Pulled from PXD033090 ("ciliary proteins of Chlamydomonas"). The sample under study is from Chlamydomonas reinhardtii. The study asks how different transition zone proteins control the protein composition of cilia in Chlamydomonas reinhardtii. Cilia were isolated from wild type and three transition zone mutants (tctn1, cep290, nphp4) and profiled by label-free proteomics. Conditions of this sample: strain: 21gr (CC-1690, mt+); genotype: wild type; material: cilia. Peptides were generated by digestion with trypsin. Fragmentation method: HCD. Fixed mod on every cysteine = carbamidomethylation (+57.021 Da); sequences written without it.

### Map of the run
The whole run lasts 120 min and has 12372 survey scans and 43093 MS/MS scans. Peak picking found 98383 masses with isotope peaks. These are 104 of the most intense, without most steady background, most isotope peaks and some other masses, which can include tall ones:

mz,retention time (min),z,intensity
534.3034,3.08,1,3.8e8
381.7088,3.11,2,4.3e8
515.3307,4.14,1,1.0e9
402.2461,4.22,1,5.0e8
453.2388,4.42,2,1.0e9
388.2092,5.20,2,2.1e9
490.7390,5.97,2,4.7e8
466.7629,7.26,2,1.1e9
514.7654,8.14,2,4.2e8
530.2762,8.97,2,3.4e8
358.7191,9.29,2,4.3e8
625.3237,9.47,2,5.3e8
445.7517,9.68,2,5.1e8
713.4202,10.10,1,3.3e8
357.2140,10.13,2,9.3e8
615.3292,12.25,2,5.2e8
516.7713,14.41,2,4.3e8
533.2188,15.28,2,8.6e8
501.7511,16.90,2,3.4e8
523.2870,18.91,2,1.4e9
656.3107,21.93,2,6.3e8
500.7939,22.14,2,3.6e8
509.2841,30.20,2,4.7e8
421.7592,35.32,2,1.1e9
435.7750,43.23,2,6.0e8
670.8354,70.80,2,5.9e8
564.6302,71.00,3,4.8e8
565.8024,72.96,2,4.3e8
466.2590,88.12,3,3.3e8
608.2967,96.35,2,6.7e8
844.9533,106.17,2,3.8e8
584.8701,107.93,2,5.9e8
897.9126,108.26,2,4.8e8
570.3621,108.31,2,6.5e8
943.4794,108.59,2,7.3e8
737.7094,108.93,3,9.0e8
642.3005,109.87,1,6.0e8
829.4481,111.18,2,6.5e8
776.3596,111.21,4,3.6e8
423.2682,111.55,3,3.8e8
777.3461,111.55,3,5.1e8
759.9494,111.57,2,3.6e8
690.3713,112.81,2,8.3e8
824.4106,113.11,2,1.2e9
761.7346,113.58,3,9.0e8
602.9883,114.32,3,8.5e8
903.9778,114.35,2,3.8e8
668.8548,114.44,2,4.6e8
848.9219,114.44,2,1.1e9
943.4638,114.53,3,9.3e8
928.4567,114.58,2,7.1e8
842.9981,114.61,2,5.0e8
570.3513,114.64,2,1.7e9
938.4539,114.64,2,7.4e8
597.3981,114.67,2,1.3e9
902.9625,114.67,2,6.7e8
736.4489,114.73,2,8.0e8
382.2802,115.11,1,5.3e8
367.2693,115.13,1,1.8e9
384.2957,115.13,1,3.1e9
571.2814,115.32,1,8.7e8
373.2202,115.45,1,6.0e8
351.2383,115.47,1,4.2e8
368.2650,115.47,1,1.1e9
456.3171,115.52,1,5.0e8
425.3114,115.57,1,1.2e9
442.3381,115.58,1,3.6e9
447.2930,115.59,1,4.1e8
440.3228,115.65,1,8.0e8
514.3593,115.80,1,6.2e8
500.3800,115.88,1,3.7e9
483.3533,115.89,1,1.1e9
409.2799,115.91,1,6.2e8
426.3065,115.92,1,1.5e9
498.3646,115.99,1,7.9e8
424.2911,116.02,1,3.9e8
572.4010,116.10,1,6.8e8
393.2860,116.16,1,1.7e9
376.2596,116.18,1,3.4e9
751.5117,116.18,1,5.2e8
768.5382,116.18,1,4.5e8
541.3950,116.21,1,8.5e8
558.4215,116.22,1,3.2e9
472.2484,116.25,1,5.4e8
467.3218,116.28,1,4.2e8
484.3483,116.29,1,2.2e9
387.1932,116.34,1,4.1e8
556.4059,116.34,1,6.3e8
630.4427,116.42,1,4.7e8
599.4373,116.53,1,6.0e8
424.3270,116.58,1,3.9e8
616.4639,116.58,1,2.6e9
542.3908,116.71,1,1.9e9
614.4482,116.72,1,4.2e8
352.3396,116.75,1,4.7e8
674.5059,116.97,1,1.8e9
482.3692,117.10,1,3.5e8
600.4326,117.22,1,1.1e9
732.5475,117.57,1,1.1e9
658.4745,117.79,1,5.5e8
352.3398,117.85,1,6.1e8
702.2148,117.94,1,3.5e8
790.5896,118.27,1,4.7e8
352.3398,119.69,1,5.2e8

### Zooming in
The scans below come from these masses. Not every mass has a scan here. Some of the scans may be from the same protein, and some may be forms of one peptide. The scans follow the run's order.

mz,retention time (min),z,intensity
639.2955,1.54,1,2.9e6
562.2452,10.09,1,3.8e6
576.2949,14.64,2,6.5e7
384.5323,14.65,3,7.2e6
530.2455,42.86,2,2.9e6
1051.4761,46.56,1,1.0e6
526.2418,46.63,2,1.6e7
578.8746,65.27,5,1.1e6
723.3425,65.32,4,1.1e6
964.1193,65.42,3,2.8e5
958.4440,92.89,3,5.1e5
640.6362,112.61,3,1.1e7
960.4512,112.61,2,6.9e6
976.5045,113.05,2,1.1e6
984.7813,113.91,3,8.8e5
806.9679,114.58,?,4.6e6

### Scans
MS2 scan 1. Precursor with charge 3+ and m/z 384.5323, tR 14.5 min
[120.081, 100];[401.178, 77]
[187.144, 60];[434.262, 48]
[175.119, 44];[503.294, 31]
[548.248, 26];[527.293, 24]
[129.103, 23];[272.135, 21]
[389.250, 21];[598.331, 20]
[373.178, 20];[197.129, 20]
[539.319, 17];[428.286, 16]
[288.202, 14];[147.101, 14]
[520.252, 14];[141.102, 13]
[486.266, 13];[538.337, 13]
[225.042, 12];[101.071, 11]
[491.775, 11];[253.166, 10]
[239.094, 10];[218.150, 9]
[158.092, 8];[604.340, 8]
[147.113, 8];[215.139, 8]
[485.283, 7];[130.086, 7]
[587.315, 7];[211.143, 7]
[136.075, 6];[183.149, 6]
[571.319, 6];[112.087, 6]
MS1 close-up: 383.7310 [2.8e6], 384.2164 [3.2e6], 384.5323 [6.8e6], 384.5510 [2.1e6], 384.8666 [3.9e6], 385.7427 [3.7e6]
Hits: {"RDEFTNTIR": 0.99}
Annotated peaks: 120.081 -> F immonium, 401.178 -> b3, 187.144 -> internal-TI-CO, 175.119 -> y1, 503.294 -> y4, 548.248 -> b4, 272.135 -> b2, 389.250 -> y3, 197.129 -> internal-TI-H2O, 288.202 -> y2, 520.252 -> a4, 486.266 -> y4-NH3, 158.092 -> y1-NH3, 604.340 -> y5, 215.139 -> internal-TI, 485.283 -> y4-H2O, 587.315 -> y5-NH3, 112.087 -> R-NH3 immonium

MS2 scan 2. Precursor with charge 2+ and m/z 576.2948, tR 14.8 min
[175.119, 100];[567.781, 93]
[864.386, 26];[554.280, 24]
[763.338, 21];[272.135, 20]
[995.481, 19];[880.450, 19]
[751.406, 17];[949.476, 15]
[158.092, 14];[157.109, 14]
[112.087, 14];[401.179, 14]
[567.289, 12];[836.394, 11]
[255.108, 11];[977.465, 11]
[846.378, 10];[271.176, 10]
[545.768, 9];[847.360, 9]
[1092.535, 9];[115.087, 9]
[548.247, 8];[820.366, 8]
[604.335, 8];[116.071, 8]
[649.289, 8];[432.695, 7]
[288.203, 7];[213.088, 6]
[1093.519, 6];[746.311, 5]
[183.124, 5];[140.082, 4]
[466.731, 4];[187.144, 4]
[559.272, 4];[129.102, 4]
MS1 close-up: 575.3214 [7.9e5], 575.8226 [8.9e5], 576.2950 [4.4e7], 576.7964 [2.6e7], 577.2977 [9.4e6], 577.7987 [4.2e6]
The same neutral mass as scan 1, at another charge and at about the same time. Shared peaks include scan 1's b2, b3, b4, y1, y2 and y5.
Hits: {"RDEFTNTIR": 0.99}
Annotated peaks: 175.119 -> y1, 567.781 -> precursor-NH3^2+, 864.386 -> b7, 763.338 -> b6, 272.135 -> b2, 995.481 -> y8, 880.450 -> y7, 751.406 -> y6, 949.476 -> a8, 158.092 -> y1-NH3, 157.109 -> y1-H2O, 112.087 -> R-NH3 immonium, 401.179 -> b3, 567.289 -> precursor-H2O^2+, 836.394 -> a7, 255.108 -> b2-NH3, 977.465 -> b8, 846.378 -> b7-H2O, 271.176 -> y2-NH3, 847.360 -> b7-NH3, 548.247 -> b4, 604.335 -> y5, 649.289 -> b5, 432.695 -> b7^2+, 288.203 -> y2, 746.311 -> b6-NH3

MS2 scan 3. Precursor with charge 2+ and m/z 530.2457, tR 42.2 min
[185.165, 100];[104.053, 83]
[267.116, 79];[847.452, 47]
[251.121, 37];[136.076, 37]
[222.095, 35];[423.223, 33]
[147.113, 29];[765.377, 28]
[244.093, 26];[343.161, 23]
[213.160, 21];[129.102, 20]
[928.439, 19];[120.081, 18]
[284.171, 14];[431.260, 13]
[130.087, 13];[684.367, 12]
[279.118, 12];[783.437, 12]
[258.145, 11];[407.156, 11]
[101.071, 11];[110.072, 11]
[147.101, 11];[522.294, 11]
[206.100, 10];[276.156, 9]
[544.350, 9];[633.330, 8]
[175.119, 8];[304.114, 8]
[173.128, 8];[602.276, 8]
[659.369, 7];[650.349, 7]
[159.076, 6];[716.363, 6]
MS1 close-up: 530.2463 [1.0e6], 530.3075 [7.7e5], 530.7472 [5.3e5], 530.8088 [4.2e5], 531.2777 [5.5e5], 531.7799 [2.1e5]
Hits: {"MYDQVFEK": 0.99}
Annotated peaks: 104.053 -> M immonium, 267.116 -> a2, 136.076 -> Y immonium, 423.223 -> y3, 147.113 -> y1, 765.377 -> y6, 244.093 -> internal-DQ, 343.161 -> internal-DQV, 129.102 -> y1-H2O, 928.439 -> y7, 120.081 -> F immonium, 130.087 -> y1-NH3, 258.145 -> y2-H2O, 407.156 -> internal-YDQ, 101.071 -> Q immonium, 522.294 -> y4, 276.156 -> y2, 633.330 -> y5-NH3, 650.349 -> y5

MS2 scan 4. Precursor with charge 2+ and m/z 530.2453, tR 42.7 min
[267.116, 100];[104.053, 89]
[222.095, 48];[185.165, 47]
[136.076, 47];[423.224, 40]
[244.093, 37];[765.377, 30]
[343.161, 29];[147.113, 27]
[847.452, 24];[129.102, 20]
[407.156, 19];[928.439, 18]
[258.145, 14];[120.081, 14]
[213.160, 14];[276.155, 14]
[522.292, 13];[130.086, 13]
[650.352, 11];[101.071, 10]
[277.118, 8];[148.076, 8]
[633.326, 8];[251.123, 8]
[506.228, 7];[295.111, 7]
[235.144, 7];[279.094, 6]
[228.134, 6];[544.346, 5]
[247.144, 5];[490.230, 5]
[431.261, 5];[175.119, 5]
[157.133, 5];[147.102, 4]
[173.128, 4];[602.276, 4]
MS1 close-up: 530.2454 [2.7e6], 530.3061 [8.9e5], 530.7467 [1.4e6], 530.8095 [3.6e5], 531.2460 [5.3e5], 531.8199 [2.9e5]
The same precursor as scan 3. The peaks in common include that scan's y1, y2, y3, y4, y5, y6 and y7.
Hits: {"MYDQVFEK": 0.99}
Annotated peaks: 267.116 -> a2, 104.053 -> M immonium, 136.076 -> Y immonium, 423.224 -> y3, 244.093 -> internal-DQ, 765.377 -> y6, 343.161 -> internal-DQV, 147.113 -> y1, 129.102 -> y1-H2O, 407.156 -> internal-YDQ, 928.439 -> y7, 258.145 -> y2-H2O, 120.081 -> F immonium, 276.155 -> y2, 522.292 -> y4, 130.086 -> y1-NH3, 650.352 -> y5, 101.071 -> Q immonium, 277.118 -> internal-FE, 633.326 -> y5-NH3, 295.111 -> b2, 228.134 -> internal-QV, 247.144 -> internal-VF, 490.230 -> internal-DQVF

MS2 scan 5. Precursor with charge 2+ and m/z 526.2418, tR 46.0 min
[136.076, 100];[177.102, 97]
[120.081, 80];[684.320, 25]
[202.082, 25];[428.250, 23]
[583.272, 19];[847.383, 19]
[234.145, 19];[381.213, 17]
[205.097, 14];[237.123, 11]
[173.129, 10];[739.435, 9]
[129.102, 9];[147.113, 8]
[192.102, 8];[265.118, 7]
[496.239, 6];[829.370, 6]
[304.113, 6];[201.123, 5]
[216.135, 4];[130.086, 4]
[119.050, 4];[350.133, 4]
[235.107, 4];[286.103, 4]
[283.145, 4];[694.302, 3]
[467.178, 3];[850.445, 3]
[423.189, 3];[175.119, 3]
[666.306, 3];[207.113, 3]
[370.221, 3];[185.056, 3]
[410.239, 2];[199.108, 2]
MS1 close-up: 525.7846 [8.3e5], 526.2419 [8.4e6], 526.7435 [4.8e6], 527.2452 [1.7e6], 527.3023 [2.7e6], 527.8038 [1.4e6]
Hits: {"GFYTSDFSK": 0.99}
Annotated peaks: 136.076 -> Y immonium, 177.102 -> a2, 120.081 -> F immonium, 684.320 -> y6, 583.272 -> y5, 847.383 -> y7, 234.145 -> y2, 381.213 -> y3, 205.097 -> b2, 237.123 -> internal-YT-CO, 129.102 -> y1-H2O, 147.113 -> y1, 265.118 -> internal-YT, 496.239 -> y4, 829.370 -> y7-H2O, 304.113 -> internal-TSD, 216.135 -> y2-H2O, 130.086 -> y1-NH3, 350.133 -> internal-SDF, 235.107 -> internal-FS, 286.103 -> internal-TSD-H2O, 467.178 -> internal-YTSD, 666.306 -> y6-H2O, 207.113 -> internal-FS-CO

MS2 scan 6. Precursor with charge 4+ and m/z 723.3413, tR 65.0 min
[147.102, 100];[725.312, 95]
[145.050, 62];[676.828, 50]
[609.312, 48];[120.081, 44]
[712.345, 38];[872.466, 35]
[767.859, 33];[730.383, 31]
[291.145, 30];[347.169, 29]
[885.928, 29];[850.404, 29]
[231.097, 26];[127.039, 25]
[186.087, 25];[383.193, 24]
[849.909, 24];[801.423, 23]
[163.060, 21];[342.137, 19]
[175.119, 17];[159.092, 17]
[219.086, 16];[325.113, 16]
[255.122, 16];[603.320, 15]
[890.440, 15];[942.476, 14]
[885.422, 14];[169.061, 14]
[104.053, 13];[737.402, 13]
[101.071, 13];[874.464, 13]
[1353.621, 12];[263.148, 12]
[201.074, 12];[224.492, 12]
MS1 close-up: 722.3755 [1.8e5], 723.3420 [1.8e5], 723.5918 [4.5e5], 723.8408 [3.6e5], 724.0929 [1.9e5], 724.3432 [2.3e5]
Hits: {"ANGEMMTTTALAFQAPDEHHKPEHAR": 0.90}
Annotated peaks: 676.828 -> y11^2+, 609.312 -> y5, 120.081 -> F immonium, 712.345 -> y12^2+, 767.859 -> y13-NH3^2+, 347.169 -> internal-AFQ, 885.928 -> y15^2+ isotope, 850.404 -> y14^2+ isotope, 186.087 -> b2, 849.909 -> y14^2+, 175.119 -> y1, 885.422 -> y15^2+, 169.061 -> b2-NH3, 104.053 -> M immonium, 737.402 -> y6, 101.071 -> Q immonium, 874.464 -> y7

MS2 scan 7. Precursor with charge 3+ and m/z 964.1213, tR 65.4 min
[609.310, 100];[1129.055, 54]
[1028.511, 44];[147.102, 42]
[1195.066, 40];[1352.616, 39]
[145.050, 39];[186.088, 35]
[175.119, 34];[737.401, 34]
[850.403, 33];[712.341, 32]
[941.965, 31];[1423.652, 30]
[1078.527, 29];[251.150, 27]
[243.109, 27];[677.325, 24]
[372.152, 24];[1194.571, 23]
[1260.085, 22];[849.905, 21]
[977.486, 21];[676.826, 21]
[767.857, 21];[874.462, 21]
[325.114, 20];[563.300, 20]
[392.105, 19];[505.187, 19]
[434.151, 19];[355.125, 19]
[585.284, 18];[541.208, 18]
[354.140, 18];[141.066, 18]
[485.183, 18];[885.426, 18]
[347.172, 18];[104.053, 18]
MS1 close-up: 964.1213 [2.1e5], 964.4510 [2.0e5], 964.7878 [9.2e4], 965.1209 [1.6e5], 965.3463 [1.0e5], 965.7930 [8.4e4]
The same neutral mass as scan 6, in a different charge state and at about the same time. Recurring here: that scan's y1, y5, y6, y7, y11^2+, y12^2+, y14^2+ and y15^2+.
Hits: {"ANGEMMTTTALAFQAPDEHHKPEHAR": 0.99}
Annotated peaks: 609.310 -> y5, 1129.055 -> y20^2+, 1195.066 -> y21^2+ isotope, 186.088 -> b2, 175.119 -> y1, 737.401 -> y6, 850.403 -> y14^2+ isotope, 712.341 -> y12^2+, 941.965 -> y16^2+, 1078.527 -> y19^2+, 243.109 -> b3, 677.325 -> y11^2+ isotope, 372.152 -> b4, 1194.571 -> y21^2+, 1260.085 -> y22^2+, 849.905 -> y14^2+, 977.486 -> y17^2+, 676.826 -> y11^2+, 767.857 -> y13-NH3^2+, 874.462 -> y7, 355.125 -> b4-NH3, 354.140 -> b4-H2O, 485.183 -> b5-H2O, 885.426 -> y15^2+, 347.172 -> internal-AFQ, 104.053 -> M immonium

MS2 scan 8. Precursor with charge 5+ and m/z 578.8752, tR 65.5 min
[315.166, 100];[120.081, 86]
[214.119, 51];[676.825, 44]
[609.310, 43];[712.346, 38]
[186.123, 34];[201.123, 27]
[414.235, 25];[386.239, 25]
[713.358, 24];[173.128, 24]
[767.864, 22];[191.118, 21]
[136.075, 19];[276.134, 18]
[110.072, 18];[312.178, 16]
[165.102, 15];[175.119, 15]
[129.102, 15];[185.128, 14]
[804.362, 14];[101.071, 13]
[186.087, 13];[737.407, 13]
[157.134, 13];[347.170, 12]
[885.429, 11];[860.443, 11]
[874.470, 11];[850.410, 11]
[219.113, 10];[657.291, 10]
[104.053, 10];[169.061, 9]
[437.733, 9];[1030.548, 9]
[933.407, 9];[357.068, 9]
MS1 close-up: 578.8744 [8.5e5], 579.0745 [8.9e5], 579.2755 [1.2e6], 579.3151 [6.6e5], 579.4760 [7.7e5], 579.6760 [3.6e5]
Same neutral mass as scan 7, at another charge and at about the same time. The peaks in common include scan 7's b2, y1, y5, y6, y7, y11^2+, y12^2+ and y15^2+.
Hits: {"ANGEMMTTTALAFQAPDEHHKPEHAR": 0.90}
Annotated peaks: 120.081 -> F immonium, 676.825 -> y11^2+, 609.310 -> y5, 712.346 -> y12^2+, 767.864 -> y13-NH3^2+, 110.072 -> H immonium, 175.119 -> y1, 101.071 -> Q immonium, 186.087 -> b2, 737.407 -> y6, 347.170 -> internal-AFQ, 885.429 -> y15^2+, 874.470 -> y7, 104.053 -> M immonium, 169.061 -> b2-NH3, 437.733 -> y7^2+

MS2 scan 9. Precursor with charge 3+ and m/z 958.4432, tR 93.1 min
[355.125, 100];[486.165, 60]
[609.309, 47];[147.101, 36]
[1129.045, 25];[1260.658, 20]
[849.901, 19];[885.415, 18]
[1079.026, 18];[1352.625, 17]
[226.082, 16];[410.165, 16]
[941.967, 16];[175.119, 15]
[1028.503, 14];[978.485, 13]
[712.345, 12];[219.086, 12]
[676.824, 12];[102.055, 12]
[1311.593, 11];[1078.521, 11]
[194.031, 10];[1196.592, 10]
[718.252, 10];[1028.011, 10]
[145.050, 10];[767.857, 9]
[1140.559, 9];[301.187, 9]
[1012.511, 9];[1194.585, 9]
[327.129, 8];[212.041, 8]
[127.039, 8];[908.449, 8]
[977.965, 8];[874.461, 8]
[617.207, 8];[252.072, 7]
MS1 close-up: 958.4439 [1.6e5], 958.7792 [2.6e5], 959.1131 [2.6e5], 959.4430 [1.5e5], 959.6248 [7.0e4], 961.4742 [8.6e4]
Against scan 6, this peptide measures about 17.03 Da lighter. Shared peaks include scan 6's y1, y5, y7, y11^2+, y12^2+, y14^2+ and y15^2+.
Hits: {"AN[Ammonia-loss]GEMMTTTALAFQAPDEHHKPEHAR": 0.70}
Annotated peaks: 355.125 -> b4, 486.165 -> b5, 609.309 -> y5, 1129.045 -> y20^2+, 849.901 -> y14^2+, 885.415 -> y15^2+, 1079.026 -> y19^2+ isotope, 1352.625 -> y11, 226.082 -> b3, 941.967 -> y16^2+, 175.119 -> y1, 712.345 -> y12^2+, 676.824 -> y11^2+, 102.055 -> E immonium, 1078.521 -> y19^2+, 718.252 -> b7, 1028.011 -> y18^2+, 767.857 -> y13-NH3^2+, 1140.559 -> y9, 1194.585 -> y21^2+, 327.129 -> a4, 874.461 -> y7, 617.207 -> b6

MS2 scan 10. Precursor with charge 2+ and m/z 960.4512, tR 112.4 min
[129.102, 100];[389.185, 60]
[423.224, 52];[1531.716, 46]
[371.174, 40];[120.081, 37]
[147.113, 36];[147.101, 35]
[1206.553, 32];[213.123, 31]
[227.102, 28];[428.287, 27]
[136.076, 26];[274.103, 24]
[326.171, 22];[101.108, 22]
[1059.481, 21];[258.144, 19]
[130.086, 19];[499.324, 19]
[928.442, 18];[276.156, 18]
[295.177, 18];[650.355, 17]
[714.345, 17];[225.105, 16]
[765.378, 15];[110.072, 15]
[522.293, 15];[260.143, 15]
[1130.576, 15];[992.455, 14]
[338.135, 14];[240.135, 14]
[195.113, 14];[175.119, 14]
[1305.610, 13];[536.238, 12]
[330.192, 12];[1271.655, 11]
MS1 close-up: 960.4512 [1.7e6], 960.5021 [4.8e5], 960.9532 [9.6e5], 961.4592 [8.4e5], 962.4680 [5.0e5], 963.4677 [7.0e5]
Relative to scan 3, this peptide measures about 860.41 Da heavier. The peaks in common include that scan's y1, y2, y3, y4, y5, y6 and y7.
Hits: {"KMEPEVFMYDQVFEK": 0.99}
Annotated peaks: 129.102 -> y1-H2O, 389.185 -> b3, 423.224 -> y3, 1531.716 -> y12, 371.174 -> b3-H2O, 120.081 -> F immonium, 147.113 -> y1, 1206.553 -> y9, 227.102 -> internal-EP, 136.076 -> Y immonium, 326.171 -> internal-PEV, 101.108 -> a1, 1059.481 -> y8, 258.144 -> y2-H2O, 130.086 -> y1-NH3, 928.442 -> y7, 276.156 -> y2, 650.355 -> y5, 714.345 -> b6, 765.378 -> y6, 522.293 -> y4, 260.143 -> b2, 992.455 -> b8, 1305.610 -> y10
Probable second peptide in the scan: SDAYVIAEDSTVAVAPALK, charge 2, m/z 960.50; its peaks: 274.103 -> b3, 428.287 -> y4, 499.324 -> y5, 536.238 -> b5

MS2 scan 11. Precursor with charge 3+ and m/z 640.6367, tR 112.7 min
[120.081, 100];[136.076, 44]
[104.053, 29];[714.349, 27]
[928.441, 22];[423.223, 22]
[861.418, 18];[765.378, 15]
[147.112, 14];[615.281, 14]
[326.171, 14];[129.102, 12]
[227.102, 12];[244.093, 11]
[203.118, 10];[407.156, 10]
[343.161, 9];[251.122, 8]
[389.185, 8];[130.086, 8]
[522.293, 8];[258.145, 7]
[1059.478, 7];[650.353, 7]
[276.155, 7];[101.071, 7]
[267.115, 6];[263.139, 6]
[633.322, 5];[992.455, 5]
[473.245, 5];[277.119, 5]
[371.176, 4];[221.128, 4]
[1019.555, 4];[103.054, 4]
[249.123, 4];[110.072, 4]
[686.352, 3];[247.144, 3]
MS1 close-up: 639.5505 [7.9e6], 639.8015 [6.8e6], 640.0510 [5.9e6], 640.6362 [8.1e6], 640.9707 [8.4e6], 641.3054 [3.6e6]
Same neutral mass as scan 10, at another charge and at about the same time. Recurring here: that scan's y1, y2, y3, y4, y5, y6, y7 and y8.
Hits: {"KMEPEVFMYDQVFEK": 0.99}
Annotated peaks: 120.081 -> F immonium, 136.076 -> Y immonium, 104.053 -> M immonium, 714.349 -> b6, 928.441 -> y7, 423.223 -> y3, 861.418 -> b7, 765.378 -> y6, 147.112 -> y1, 615.281 -> b5, 326.171 -> internal-PEV, 129.102 -> y1-H2O, 227.102 -> internal-EP, 244.093 -> internal-DQ, 407.156 -> internal-YDQ, 343.161 -> internal-DQV, 389.185 -> b3, 130.086 -> y1-NH3, 522.293 -> y4, 258.145 -> y2-H2O, 1059.478 -> y8, 650.353 -> y5, 276.155 -> y2, 101.071 -> Q immonium, 633.322 -> y5-NH3, 992.455 -> b8, 277.119 -> internal-FE, 371.176 -> b3-H2O, 249.123 -> internal-FE-CO, 686.352 -> a6, 247.144 -> internal-VF

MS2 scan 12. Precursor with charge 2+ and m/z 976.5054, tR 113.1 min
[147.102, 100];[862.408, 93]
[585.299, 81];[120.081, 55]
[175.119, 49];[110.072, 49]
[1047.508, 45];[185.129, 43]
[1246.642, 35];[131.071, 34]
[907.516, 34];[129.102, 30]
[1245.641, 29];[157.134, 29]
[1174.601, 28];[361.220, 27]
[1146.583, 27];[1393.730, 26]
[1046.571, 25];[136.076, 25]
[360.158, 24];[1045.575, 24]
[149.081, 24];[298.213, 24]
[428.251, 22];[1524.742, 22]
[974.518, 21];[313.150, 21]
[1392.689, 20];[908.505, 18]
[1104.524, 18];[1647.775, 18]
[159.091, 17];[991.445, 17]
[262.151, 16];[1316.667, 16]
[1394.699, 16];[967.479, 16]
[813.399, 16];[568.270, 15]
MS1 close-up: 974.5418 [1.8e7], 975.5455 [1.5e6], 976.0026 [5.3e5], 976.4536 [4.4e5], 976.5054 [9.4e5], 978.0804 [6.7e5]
Hits: {"KALDMFAEATGLEASQLR picked at isotope +1": 0.90}
Annotated peaks: 120.081 -> F immonium, 175.119 -> y1, 1246.642 -> y12 isotope, 1245.641 -> y12, 1174.601 -> y11, 1046.571 -> y10 isotope, 360.158 -> internal-LDM, 1045.575 -> y10, 428.251 -> b4, 974.518 -> y9, 1392.689 -> y13, 967.479 -> precursor-NH3^2+, 568.270 -> b11^2+

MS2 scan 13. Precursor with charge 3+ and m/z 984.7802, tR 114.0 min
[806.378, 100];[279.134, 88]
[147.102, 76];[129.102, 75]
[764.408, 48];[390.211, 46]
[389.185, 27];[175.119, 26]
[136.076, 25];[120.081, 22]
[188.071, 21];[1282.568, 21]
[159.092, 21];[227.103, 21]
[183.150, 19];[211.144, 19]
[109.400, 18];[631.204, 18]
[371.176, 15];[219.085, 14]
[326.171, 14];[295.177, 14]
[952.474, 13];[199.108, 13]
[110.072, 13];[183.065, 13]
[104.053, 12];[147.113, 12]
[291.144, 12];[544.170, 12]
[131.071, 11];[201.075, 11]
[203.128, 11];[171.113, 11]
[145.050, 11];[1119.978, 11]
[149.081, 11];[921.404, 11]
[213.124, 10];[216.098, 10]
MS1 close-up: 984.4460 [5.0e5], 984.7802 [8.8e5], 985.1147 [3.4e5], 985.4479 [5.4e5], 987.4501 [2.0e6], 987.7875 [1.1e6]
Hits: {"KMEPEVFMYDQ[Deamidated]VFEKEDPGFDGASR": 0.50, "KMEPEVFMYDQVFEKEDPGFDGASR picked at isotope +1": 0.30}
Annotated peaks (first sequence): 806.378 -> y8, 390.211 -> y4, 389.185 -> b3, 175.119 -> y1, 136.076 -> Y immonium, 120.081 -> F immonium, 1282.568 -> y22^2+, 371.176 -> b3-H2O, 326.171 -> internal-PEV, 104.053 -> M immonium, 1119.978 -> y19^2+, 921.404 -> y9, 216.098 -> internal-GAS

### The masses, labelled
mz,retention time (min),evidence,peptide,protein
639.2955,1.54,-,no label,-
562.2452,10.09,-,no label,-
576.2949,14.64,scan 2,RDEFTNTIR,Uncharacterized protein (A8ICC1)
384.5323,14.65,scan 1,RDEFTNTIR,Uncharacterized protein (A8ICC1)
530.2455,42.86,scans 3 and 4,MYDQVFEK,Uncharacterized protein (A8ICC1)
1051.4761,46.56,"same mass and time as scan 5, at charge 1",GFYTSDFSK,Uncharacterized protein (A8ICC1)
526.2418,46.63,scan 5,GFYTSDFSK,Uncharacterized protein (A8ICC1)
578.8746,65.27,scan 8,ANGEMMTTTALAFQAPDEHHKPEHAR,Uncharacterized protein (A8ICC1)
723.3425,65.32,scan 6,ANGEMMTTTALAFQAPDEHHKPEHAR,Uncharacterized protein (A8ICC1)
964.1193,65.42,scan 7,ANGEMMTTTALAFQAPDEHHKPEHAR,Uncharacterized protein (A8ICC1)
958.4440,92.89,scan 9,AN[Ammonia-loss]GEMMTTTALAFQAPDEHHKPEHAR (uncertain),"Uncharacterized protein (A8ICC1), if the peptide is right"
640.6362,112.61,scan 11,KMEPEVFMYDQVFEK,Uncharacterized protein (A8ICC1)
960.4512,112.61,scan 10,KMEPEVFMYDQVFEK,Uncharacterized protein (A8ICC1)
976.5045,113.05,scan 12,KALDMFAEATGLEASQLR picked at isotope +1,Uncharacterized protein (A8ICC1)
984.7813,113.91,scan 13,KMEPEVFMYDQ[Deamidated]VFEKEDPGFDGASR (uncertain),"Uncharacterized protein (A8ICC1), if the peptide is right"
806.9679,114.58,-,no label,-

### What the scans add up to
- Scans 1, 2, 3, 4, 5, 6, 7, 8, 10, 11 and 12: 6 peptides of Uncharacterized protein (CHLRE_10g424250v5, A8ICC1). These scans cover residues 96-113, 130-147, 151-165 and 191-216 of its 242 residues. Scans 9 and 13 may belong here too.